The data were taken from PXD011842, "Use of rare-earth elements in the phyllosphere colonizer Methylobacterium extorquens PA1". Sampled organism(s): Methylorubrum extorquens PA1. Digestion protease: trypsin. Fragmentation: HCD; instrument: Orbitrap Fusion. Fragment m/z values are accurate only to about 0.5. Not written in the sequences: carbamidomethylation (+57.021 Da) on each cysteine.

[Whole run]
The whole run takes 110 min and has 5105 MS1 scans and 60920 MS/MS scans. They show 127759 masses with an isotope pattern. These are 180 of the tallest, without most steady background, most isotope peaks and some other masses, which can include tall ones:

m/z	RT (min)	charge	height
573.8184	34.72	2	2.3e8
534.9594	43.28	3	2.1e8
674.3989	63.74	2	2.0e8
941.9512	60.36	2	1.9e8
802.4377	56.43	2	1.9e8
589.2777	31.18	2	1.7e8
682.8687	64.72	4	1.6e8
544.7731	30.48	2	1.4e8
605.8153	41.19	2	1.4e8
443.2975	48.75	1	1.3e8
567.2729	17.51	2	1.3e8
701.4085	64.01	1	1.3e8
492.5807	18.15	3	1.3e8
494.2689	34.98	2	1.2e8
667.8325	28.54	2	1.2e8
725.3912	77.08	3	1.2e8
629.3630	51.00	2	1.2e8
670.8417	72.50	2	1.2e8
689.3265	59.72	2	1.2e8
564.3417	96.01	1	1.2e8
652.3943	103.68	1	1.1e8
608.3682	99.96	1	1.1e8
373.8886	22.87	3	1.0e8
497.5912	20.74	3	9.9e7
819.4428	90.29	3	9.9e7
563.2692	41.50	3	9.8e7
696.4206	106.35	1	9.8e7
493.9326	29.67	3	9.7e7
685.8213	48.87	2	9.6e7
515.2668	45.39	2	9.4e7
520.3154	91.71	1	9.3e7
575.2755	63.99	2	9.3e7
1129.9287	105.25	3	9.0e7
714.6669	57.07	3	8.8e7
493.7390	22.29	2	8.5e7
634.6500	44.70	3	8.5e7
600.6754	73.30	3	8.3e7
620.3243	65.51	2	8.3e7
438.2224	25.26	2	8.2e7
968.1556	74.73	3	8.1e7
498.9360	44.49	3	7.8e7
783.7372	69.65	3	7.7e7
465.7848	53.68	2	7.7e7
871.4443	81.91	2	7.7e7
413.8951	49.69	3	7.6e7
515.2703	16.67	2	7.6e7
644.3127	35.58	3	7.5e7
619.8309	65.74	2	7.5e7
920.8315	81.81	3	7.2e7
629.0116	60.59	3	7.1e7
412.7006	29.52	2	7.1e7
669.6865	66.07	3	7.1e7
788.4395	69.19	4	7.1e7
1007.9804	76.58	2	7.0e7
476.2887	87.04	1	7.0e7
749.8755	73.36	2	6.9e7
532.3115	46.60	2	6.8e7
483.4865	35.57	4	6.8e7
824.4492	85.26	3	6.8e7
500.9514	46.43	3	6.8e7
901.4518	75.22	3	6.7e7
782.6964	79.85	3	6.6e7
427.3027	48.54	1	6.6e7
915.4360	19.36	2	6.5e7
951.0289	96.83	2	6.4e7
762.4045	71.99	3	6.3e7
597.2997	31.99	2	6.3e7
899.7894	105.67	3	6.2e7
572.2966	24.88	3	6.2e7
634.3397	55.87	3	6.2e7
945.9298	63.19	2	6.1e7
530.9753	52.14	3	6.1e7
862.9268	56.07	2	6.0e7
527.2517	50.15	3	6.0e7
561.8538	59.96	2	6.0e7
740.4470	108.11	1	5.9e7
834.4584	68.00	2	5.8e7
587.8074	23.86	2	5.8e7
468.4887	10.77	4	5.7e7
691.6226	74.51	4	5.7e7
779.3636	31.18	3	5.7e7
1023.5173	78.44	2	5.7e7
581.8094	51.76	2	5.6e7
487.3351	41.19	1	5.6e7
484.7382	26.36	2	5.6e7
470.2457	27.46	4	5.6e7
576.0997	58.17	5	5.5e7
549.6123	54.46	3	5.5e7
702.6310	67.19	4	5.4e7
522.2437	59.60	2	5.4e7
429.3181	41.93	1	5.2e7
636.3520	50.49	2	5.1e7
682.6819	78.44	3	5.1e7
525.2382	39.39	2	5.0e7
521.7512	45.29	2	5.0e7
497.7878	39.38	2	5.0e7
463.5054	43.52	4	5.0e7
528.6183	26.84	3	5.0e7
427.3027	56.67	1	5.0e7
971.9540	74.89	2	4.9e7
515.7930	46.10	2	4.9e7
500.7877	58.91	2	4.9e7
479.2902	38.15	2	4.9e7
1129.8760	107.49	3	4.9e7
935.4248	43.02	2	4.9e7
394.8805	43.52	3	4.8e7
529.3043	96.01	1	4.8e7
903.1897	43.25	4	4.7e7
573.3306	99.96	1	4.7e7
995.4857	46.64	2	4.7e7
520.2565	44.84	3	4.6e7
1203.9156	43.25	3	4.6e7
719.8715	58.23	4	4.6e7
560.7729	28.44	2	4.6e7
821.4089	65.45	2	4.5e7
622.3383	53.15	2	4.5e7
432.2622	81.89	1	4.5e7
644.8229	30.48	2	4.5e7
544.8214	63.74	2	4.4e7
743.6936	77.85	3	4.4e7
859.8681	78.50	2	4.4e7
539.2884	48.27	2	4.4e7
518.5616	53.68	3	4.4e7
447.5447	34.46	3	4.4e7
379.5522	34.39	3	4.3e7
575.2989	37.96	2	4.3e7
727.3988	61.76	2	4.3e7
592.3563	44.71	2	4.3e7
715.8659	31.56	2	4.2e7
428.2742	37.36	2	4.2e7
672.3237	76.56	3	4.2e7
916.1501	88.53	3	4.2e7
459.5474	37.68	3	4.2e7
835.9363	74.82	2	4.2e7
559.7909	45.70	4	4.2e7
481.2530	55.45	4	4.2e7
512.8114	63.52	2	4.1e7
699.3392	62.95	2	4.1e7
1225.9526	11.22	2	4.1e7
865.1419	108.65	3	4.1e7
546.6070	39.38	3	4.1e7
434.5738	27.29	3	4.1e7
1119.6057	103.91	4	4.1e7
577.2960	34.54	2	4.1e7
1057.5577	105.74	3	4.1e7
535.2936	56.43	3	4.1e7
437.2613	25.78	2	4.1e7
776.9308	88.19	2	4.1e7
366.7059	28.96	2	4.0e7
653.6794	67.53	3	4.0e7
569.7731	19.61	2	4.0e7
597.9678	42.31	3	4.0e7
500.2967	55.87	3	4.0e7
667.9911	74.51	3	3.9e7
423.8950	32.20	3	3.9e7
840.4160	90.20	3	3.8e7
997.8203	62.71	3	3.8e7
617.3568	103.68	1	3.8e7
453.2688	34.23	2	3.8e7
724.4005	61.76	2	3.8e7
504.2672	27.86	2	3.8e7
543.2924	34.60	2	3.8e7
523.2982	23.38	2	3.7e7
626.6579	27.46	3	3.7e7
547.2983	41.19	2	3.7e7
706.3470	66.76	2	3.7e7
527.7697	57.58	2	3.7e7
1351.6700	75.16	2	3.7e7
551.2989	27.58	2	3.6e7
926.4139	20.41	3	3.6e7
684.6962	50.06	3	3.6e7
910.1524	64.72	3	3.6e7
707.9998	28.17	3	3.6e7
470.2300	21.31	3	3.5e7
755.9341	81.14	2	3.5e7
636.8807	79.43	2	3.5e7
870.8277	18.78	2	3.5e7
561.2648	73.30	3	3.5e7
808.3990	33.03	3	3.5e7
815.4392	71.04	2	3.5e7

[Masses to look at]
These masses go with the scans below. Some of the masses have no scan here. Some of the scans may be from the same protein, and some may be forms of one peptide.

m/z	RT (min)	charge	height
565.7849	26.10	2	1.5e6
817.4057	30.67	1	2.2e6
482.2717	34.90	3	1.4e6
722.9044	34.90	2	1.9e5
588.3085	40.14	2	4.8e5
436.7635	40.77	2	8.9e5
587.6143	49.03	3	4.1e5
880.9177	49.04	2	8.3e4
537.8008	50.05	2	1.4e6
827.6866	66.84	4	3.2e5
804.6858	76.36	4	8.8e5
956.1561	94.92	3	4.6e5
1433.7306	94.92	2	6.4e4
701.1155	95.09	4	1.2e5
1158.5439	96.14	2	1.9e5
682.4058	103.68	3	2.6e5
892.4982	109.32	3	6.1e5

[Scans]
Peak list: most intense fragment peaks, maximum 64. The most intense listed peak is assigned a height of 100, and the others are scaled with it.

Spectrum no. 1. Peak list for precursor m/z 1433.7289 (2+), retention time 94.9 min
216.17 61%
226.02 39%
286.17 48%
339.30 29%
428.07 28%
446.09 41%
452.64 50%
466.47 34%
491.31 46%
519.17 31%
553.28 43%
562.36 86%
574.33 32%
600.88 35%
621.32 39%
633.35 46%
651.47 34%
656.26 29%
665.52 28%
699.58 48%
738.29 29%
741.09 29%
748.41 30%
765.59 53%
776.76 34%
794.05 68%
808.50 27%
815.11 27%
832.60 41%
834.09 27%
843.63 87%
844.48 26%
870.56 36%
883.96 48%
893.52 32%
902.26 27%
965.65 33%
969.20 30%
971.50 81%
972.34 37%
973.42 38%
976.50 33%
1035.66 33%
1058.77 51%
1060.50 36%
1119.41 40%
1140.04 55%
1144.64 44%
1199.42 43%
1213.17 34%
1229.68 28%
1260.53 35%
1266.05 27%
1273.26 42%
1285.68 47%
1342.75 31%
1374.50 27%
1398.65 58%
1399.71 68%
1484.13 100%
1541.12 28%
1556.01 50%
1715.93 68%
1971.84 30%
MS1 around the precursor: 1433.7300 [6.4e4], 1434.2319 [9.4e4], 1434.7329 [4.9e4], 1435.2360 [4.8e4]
Peptide matches:
1. TNETPQILASGDVAAIGAWQPIAGQAMR	90%
Peak labels: 562.36 y5, 633.35 y6, 843.63 y8, 971.50 y9, 1285.68 y12, 1398.65 y13, 216.17 b2, 446.09 b4, 1374.50 y27-H2O^2, 428.07 b4-H2O, 844.48 y8+i, 972.34 y9+i

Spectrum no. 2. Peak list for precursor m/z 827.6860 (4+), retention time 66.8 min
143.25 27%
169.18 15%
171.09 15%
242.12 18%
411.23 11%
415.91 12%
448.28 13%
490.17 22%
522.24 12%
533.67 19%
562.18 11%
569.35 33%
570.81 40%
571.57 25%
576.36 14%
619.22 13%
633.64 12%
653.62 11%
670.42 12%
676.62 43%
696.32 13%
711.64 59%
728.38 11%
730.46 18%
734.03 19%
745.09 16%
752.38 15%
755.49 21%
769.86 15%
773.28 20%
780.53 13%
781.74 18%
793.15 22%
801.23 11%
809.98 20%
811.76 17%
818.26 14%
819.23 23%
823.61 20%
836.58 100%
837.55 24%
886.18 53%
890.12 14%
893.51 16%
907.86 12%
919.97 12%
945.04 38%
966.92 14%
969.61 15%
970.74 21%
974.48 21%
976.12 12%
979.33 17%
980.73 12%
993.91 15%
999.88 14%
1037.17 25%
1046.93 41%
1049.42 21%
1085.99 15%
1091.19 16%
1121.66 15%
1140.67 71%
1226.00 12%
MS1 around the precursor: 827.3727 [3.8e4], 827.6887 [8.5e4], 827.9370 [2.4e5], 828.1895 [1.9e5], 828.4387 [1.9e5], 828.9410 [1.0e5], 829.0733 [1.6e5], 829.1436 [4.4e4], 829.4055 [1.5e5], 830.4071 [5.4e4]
Peptide matches:
1. AVAAYLKDHPAVDWVSYPALPGQKGEALANR	99%
Peak labels: 730.46 y7, 522.24 y10^2, 1140.67 y11, 570.81 y11^2, 711.64 y14^2, 793.15 y15^2, 836.58 y16^2, 886.18 y17^2, 979.33 y18^2, 1085.99 y20^2, 1121.66 y21^2, 780.53 y22^3, 945.04 y26^3, 1046.93 y29^3, 171.09 b2, 242.12 b3, 969.61 b9, 569.35 b11^2, 676.62 b13^2, 819.23 b15^2, 1226.00 b23^2, 809.98 b15-H2O^2, 143.25 a2, 448.28 a5

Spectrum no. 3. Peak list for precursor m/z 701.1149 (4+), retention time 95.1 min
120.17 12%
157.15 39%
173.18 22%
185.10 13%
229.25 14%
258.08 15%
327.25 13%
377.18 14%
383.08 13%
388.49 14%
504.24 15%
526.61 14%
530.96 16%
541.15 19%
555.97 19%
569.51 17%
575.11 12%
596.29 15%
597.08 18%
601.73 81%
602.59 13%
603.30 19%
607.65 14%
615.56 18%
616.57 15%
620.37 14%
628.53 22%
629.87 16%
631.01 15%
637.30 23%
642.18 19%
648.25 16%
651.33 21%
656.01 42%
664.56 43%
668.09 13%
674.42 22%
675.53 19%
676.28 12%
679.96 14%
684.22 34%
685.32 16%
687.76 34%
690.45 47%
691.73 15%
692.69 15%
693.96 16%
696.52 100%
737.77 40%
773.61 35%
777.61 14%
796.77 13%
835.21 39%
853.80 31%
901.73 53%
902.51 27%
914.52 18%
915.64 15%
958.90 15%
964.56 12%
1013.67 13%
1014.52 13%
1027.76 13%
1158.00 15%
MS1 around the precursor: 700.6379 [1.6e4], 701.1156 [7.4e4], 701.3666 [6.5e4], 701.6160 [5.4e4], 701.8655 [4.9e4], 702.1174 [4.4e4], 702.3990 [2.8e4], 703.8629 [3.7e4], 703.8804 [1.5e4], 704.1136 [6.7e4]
Peptide matches:
1. AIICESIVNPCATVMDIEGIAAVAKR	90%
Peak labels: 615.56 y6, 914.52 y9, 1027.76 y10, 637.30 y12^2, 737.77 y14^2, 901.73 y17^2, 601.73 y17^3, 958.90 y18^2, 185.10 b2, 674.42 b6, 157.15 a2 or y1-H2O, 696.52 p-H2O^4

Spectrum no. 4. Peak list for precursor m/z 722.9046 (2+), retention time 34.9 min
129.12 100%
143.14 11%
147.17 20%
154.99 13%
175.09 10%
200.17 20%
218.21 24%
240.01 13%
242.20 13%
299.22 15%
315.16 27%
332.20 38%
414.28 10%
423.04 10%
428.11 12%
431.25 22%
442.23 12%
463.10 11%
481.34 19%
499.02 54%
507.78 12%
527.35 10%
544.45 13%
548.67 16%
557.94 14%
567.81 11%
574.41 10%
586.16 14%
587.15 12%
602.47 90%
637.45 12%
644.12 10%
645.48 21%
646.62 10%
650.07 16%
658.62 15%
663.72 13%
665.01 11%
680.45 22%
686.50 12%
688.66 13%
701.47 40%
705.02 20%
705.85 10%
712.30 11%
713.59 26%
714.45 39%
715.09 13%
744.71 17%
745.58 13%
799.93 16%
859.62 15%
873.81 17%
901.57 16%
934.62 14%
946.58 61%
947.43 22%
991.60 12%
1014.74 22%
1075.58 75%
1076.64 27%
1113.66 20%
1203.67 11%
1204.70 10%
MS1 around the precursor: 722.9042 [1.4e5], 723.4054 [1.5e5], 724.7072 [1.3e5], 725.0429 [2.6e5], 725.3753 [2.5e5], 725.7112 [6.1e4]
Peptide matches:
1. AGIKESDVTLVNAK	99%
Peak labels: 147.17 y1, 218.21 y2, 332.20 y3, 431.25 y4, 544.45 y5, 645.48 y6, 859.62 y8, 946.58 y9, 1075.58 y10, 1203.67 y11, 602.47 y11^2, 129.12 b2, 242.20 b3, 701.47 b7, 901.57 b9, 1014.74 b10, 1113.66 b11, 200.17 y2-H2O, 414.28 y4-NH3, 527.35 y5-NH3, 481.34 b5-H2O, 499.02 b10-H2O^2, 650.07 b13^2 or y12-H2O^2, 646.62 y6+i, 947.43 y9+i, 1076.64 y10+i, 1204.70 y11+i

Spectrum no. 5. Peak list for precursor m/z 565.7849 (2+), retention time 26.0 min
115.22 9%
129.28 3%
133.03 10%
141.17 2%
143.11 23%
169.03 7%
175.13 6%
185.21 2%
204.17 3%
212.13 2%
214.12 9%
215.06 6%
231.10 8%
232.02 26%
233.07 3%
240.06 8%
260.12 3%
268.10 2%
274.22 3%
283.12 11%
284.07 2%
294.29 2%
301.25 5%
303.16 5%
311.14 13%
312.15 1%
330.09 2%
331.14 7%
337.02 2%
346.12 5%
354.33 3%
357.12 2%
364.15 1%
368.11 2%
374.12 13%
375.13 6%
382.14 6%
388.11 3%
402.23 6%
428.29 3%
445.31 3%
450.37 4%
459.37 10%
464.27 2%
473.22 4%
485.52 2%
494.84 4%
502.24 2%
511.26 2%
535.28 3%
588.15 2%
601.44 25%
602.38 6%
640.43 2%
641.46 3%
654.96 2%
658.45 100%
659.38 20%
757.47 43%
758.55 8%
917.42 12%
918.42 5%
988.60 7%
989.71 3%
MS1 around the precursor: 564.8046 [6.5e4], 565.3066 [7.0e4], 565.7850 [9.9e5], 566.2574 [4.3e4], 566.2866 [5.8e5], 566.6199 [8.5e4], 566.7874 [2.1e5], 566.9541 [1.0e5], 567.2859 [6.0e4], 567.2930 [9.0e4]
Peptide matches:
1. AAACVGPETVR	99%
Peak labels: 175.13 y1, 274.22 y2, 601.44 y5, 301.25 y5^2, 658.45 y6, 757.47 y7, 917.42 y8, 459.37 y8^2, 988.60 y9, 494.84 y9^2, 143.11 b2, 214.12 b3, 374.12 b4, 473.22 b5, 641.46 y6-NH3, 115.22 a2, 346.12 a4, 445.31 a5, 602.38 y5+i, 659.38 y6+i, 758.55 y7+i, 918.42 y8+i, 989.71 y9+i

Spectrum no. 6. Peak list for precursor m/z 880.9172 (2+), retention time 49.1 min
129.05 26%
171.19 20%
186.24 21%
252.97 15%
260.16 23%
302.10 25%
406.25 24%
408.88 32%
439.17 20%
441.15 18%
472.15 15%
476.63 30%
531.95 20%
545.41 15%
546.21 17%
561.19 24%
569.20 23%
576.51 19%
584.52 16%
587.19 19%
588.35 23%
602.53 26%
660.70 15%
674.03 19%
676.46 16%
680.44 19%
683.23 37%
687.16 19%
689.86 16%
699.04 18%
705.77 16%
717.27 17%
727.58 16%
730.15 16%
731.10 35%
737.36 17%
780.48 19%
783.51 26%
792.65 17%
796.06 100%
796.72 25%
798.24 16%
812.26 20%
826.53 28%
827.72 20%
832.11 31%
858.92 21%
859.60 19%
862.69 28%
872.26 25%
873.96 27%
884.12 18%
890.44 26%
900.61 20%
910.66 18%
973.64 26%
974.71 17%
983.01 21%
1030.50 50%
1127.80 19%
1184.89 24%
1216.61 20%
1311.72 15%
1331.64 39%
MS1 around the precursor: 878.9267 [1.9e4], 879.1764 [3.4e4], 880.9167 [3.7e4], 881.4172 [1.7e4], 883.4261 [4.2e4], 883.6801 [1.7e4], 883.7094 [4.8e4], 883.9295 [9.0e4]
Peptide matches:
1. AVMKDADGFGSLYGSSR	99%
Peak labels: 406.25 y4, 569.20 y5, 826.53 y8, 973.64 y9, 1030.50 y10, 1216.61 y12, 1331.64 y13, 796.06 y15^2, 171.19 b2, 302.10 b3, 545.41 b5, 588.35 a6, 872.26 p-H2O^2, 974.71 y9+i

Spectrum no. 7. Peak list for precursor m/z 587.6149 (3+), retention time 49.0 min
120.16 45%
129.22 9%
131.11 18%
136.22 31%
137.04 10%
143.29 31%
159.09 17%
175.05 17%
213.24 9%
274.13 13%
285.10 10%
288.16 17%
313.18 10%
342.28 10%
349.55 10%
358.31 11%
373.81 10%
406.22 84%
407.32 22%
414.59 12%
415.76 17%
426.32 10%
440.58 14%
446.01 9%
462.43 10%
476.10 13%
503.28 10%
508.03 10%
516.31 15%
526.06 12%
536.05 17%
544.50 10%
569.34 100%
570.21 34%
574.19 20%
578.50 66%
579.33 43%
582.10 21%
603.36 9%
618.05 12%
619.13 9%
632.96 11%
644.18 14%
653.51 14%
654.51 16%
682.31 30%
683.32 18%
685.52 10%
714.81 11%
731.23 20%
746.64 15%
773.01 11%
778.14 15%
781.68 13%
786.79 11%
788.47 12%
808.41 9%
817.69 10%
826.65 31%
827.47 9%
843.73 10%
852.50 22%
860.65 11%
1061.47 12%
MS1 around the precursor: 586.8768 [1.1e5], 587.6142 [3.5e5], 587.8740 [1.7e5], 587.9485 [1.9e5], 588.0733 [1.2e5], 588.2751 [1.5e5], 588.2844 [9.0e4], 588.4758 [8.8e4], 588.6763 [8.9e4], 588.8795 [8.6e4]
Same neutral mass as scan 6, in a different charge state and at about the same time. Recurring here: scan 6's y4, y5 and y8.
Peptide matches:
1. AVMKDADGFGSLYGSSR	99%
Peak labels: 175.05 y1, 406.22 y4, 569.34 y5, 682.31 y6, 826.65 y8, 731.23 b7, 788.47 b8, 143.29 a2, 274.13 a3, 120.16 F immonium, 136.22 Y immonium, 407.32 y4+i, 570.21 y5+i, 827.47 y8+i

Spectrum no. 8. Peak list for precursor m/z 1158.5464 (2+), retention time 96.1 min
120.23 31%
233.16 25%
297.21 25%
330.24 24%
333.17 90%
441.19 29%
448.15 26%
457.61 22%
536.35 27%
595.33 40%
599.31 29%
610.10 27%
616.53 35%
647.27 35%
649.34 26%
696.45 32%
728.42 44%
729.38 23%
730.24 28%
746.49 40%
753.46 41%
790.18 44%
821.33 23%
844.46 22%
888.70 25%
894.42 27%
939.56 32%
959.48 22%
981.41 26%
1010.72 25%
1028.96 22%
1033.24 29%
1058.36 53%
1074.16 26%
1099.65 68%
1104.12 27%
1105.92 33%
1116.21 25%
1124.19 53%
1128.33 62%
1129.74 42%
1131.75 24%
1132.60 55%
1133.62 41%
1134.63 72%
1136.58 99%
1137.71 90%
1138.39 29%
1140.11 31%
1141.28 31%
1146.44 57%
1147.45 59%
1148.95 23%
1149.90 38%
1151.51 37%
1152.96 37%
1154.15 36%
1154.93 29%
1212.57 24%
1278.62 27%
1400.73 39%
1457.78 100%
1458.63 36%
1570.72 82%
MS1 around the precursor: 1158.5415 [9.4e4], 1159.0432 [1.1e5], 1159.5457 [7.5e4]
Peptide matches:
1. FLGGSGQVIGGMICDAGTFDWK	99%
Peak labels: 333.17 y2, 448.15 y3, 595.33 y4, 696.45 y5, 753.46 y6, 939.56 y8, 1099.65 y9, 1212.57 y10, 1400.73 y12, 1457.78 y13, 1570.72 y14, 1028.96 y20^2, 647.27 b7, 746.49 b8, 728.42 b8-H2O, 233.16 a2, 888.70 a10, 1149.90 p-H2O^2, 1458.63 y13+i

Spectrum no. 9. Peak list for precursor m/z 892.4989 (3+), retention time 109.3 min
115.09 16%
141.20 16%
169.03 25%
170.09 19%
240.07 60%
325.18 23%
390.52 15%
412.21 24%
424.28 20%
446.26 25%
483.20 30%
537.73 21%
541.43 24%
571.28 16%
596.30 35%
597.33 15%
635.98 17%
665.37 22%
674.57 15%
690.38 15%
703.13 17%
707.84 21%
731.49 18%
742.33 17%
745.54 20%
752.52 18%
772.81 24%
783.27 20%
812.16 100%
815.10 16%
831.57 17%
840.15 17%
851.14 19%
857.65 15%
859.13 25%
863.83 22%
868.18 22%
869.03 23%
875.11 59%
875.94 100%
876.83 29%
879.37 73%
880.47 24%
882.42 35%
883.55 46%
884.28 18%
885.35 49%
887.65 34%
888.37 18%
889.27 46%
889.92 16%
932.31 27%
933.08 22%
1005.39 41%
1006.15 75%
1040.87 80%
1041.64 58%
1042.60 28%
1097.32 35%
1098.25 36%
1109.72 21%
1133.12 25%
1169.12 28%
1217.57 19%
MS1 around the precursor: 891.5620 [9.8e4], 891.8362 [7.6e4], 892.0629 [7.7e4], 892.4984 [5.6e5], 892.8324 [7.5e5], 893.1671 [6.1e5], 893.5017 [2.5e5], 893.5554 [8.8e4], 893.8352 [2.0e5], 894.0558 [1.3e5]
Peptide matches:
1. GGEPAALAFIANLELVSHLVNIGEIK	90%
Peak labels: 446.26 y4, 885.35 y8, 1109.72 y10, 875.11 y16^2, 1005.39 y18^2, 1040.87 y19^2, 1097.32 y20^2, 1133.12 y21^2, 115.09 b2, 412.21 b5, 483.20 b6, 596.30 b7, 597.33 b7+i

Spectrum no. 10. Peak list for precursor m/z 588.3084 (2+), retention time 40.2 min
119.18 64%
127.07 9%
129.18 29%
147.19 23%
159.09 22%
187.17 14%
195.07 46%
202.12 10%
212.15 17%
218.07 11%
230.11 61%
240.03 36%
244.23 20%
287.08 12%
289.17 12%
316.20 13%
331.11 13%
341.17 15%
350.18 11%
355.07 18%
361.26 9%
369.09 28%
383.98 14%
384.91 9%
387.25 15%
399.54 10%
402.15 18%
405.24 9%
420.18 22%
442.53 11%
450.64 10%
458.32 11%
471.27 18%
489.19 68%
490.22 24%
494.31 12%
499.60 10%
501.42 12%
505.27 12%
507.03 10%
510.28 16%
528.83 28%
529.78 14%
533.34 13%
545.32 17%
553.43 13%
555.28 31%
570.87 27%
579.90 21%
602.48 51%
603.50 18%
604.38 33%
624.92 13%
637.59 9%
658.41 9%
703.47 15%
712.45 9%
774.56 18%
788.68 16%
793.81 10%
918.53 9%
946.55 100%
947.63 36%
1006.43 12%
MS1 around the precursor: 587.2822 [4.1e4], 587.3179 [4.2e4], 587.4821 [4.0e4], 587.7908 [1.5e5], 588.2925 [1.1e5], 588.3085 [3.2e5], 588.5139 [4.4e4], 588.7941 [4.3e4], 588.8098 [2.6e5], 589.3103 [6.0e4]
Peptide matches:
1. TQGDAVAIMAAK	99%
Peak labels: 147.19 y1, 218.07 y2, 289.17 y3, 420.18 y4, 533.34 y5, 604.38 y6, 703.47 y7, 774.56 y8, 946.55 y10, 230.11 b2, 287.08 b3, 402.15 b4, 129.18 y1-H2O, 212.15 b2-H2O, 555.28 b6-NH3, 202.12 a2, 947.63 y10+i

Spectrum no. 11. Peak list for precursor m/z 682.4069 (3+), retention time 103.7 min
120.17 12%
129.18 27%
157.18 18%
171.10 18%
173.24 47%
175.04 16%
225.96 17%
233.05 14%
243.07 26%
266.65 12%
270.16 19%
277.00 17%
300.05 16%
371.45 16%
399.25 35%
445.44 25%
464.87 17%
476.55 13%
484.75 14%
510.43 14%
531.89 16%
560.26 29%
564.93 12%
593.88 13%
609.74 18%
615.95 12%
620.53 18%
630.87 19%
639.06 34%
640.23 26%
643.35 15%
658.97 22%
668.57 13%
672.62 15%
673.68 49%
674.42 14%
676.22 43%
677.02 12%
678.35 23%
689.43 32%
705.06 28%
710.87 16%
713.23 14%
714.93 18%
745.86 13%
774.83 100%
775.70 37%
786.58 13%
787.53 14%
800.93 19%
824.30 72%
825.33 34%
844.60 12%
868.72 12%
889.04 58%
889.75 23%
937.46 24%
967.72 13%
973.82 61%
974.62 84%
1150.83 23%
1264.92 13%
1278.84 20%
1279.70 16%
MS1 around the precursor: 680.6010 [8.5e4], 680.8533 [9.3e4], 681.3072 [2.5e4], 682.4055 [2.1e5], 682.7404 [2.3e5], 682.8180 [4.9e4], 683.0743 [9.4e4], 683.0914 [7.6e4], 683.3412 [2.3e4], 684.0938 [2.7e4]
Peptide matches:
1. VGLEVGLVEHLLLIDGLQK	99%
Peak labels: 445.44 y4, 560.26 y5, 673.68 y6, 786.58 y7, 1278.84 y11, 689.43 y12^2, 774.83 y14^2, 824.30 y15^2, 973.82 y18^2, 157.18 b2, 270.16 b3, 399.25 b4, 668.57 b7, 800.93 b15^2, 564.93 b11-H2O^2, 129.18 a2 or y1-H2O, 1279.70 y11+i

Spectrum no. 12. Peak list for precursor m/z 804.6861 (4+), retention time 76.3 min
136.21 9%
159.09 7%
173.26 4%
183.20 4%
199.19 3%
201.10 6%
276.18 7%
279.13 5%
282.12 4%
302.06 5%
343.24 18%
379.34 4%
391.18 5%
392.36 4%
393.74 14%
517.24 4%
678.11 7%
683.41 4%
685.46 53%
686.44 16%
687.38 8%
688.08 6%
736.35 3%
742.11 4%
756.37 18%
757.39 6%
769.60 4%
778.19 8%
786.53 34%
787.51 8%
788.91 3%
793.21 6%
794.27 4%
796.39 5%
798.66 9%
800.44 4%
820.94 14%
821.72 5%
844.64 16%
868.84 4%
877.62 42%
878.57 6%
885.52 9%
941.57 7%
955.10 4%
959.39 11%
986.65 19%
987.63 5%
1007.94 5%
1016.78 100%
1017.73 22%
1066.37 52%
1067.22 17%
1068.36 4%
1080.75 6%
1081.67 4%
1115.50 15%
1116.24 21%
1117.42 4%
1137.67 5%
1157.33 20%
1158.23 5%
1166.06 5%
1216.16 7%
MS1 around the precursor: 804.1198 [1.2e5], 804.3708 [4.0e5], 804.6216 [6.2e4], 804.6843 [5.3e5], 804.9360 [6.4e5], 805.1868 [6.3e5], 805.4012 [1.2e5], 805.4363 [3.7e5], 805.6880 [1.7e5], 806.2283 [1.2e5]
Peptide matches:
1. GAAGARPLYSSADRPGLIYDVVTVTPASLAAR	99%
Peak labels: 517.24 y5, 685.46 y7, 343.24 y7^2, 786.53 y8, 393.74 y8^2, 885.52 y9, 986.65 y10, 820.94 b17^2, 877.62 b18^2, 959.39 b19^2, 1016.78 b20^2, 1066.37 b21^2, 1115.50 b22^2, 778.19 b23^3, 844.64 b25^3, 1157.33 b23-H2O^2, 136.21 Y immonium, 686.44 y7+i, 787.51 y8+i, 987.63 y10+i

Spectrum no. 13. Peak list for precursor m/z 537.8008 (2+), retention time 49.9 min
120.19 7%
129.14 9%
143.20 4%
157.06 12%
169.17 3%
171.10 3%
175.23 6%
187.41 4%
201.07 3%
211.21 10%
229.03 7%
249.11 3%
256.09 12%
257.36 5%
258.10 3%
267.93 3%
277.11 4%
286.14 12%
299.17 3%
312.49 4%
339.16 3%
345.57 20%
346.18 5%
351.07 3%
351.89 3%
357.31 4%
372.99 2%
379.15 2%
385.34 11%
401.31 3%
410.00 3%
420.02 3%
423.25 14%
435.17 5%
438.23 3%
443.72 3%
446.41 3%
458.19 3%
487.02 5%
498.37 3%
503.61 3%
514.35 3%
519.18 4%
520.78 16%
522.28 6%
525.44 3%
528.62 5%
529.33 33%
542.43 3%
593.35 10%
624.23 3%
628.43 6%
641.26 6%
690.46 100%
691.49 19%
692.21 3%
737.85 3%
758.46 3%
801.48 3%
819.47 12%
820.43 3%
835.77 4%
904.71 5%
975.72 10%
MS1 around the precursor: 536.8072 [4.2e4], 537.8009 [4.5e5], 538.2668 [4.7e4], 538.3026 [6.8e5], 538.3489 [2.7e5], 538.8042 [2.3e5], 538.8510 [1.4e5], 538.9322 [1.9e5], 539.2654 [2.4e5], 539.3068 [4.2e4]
Peptide matches:
1. VGVEPAVFTR	99%
Peak labels: 175.23 y1, 423.25 y3, 522.28 y4, 593.35 y5, 690.46 y6, 345.57 y6^2, 819.47 y7, 975.72 y9, 157.06 b2, 256.09 b3, 385.34 b4, 258.10 y2-H2O, 801.48 y7-H2O, 129.14 a2, 357.31 a4, 120.19 F immonium, 691.49 y6+i, 820.43 y7+i

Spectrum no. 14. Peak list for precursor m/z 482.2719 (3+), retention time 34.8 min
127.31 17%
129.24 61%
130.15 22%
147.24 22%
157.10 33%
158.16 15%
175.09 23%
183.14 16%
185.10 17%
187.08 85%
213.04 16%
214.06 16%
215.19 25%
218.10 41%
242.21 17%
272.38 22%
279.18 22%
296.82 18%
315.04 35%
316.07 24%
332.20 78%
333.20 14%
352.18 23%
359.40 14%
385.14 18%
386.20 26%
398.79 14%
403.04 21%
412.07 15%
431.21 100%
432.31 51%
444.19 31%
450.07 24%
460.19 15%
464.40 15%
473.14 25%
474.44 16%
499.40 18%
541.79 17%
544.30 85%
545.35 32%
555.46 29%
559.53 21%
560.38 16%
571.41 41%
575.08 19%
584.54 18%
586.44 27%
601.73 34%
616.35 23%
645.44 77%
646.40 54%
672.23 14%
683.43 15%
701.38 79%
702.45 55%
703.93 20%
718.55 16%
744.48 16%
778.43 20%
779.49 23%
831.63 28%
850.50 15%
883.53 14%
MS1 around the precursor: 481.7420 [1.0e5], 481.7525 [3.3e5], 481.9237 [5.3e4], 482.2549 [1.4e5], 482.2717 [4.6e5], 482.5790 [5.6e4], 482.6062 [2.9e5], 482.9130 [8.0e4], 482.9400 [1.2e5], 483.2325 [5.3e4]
The same neutral mass as scan 4, at another charge and at about the same time. Shared peaks include scan 4's b3, b7, y1, y2, y3, y4, y5 and y6.
Peptide matches:
1. AGIKESDVTLVNAK	99%
Peak labels: 147.24 y1, 218.10 y2, 332.20 y3, 431.21 y4, 544.30 y5, 645.44 y6, 744.48 y7, 242.21 b3, 586.44 b6, 701.38 b7, 352.18 b4-H2O, 129.24 b2 or y1-H2O, 545.35 y5+i

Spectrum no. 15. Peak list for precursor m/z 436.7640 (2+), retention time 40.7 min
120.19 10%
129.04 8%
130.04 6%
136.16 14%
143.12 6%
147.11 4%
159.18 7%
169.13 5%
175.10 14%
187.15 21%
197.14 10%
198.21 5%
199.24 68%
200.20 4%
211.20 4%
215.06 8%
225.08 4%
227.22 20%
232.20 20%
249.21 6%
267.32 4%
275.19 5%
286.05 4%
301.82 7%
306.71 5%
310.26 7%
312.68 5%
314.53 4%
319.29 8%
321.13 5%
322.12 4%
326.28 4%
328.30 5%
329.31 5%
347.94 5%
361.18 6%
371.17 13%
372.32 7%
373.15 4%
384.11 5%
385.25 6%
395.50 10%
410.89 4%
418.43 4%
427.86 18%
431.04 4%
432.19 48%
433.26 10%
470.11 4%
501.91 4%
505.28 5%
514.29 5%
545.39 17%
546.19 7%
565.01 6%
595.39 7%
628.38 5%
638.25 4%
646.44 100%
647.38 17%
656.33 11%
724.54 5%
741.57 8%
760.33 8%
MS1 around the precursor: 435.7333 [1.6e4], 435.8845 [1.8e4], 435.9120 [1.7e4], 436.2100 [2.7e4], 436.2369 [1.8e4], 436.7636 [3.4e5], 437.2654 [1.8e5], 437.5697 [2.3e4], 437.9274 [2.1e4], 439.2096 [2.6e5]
Peptide matches:
1. LLTLAEGR	99%
Peak labels: 175.10 y1, 232.20 y2, 361.18 y3, 432.19 y4, 545.39 y5, 646.44 y6, 227.22 b2, 328.30 b3, 628.38 y6-H2O, 310.26 b3-H2O, 199.24 a2, 427.86 p-H2O^2, 433.26 y4+i, 647.38 y6+i

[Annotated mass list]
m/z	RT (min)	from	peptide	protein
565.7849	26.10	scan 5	AAACVGPETVR	Aminotransferase class I/II-fold pyridoxal phosphate-dependent enzyme (A0AAX3W9V1)
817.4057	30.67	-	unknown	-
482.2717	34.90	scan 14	AGIKESDVTLVNAK	ABC transporter substrate-binding protein (A0AAX3WDF0)
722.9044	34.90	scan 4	AGIKESDVTLVNAK	ABC transporter substrate-binding protein (A0AAX3WDF0)
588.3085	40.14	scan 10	TQGDAVAIMAAK	ABC transporter substrate-binding protein (A0AAX3WDF0)
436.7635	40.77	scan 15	LLTLAEGR	ABC transporter substrate-binding protein (A0AAX3WDF0)
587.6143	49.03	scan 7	AVMKDADGFGSLYGSSR	ABC transporter substrate-binding protein (A0AAX3WDF0)
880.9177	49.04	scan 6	AVMKDADGFGSLYGSSR	ABC transporter substrate-binding protein (A0AAX3WDF0)
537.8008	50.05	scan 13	VGVEPAVFTR	ABC transporter substrate-binding protein (A0AAX3WDF0)
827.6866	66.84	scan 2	AVAAYLKDHPAVDWVSYPALPGQKGEALANR	Aminotransferase class I/II-fold pyridoxal phosphate-dependent enzyme (A0AAX3W9V1)
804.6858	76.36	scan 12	GAAGARPLYSSADRPGLIYDVVTVTPASLAAR	ABC transporter substrate-binding protein (A0AAX3WDF0)
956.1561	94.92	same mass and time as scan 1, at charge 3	TNETPQILASGDVAAIGAWQPIAGQAMR	ABC transporter substrate-binding protein (A0AAX3WDF0)
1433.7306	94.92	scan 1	TNETPQILASGDVAAIGAWQPIAGQAMR	ABC transporter substrate-binding protein (A0AAX3WDF0)
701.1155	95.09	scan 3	AIICESIVNPCATVMDIEGIAAVAKR	Aminotransferase class I/II-fold pyridoxal phosphate-dependent enzyme (A0AAX3W9V1)
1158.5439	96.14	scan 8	FLGGSGQVIGGMICDAGTFDWK	Aminotransferase class I/II-fold pyridoxal phosphate-dependent enzyme (A0AAX3W9V1)
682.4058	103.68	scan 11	VGLEVGLVEHLLLIDGLQK	ABC transporter substrate-binding protein (A0AAX3WDF0)
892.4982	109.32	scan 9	GGEPAALAFIANLELVSHLVNIGEIK	Aminotransferase class I/II-fold pyridoxal phosphate-dependent enzyme (A0AAX3W9V1)

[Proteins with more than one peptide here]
- Scans 1, 4, 6, 7, 10, 11, 12, 13, 14 and 15: 8 peptides of ABC transporter substrate-binding protein (KEC54_21045, A0AAX3WDF0, Methylorubrum extorquens). These scans cover residues 139-231, 254-275 and 282-306 of its 336 residues.
- Scans 2, 3, 5, 8 and 9: 5 peptides of Aminotransferase class I/II-fold pyridoxal phosphate-dependent enzyme (KEC54_17430, A0AAX3W9V1, Methylorubrum extorquens). These scans cover residues 153-178, 212-233, 307-337, 353-378 and 398-408 of its 435 residues.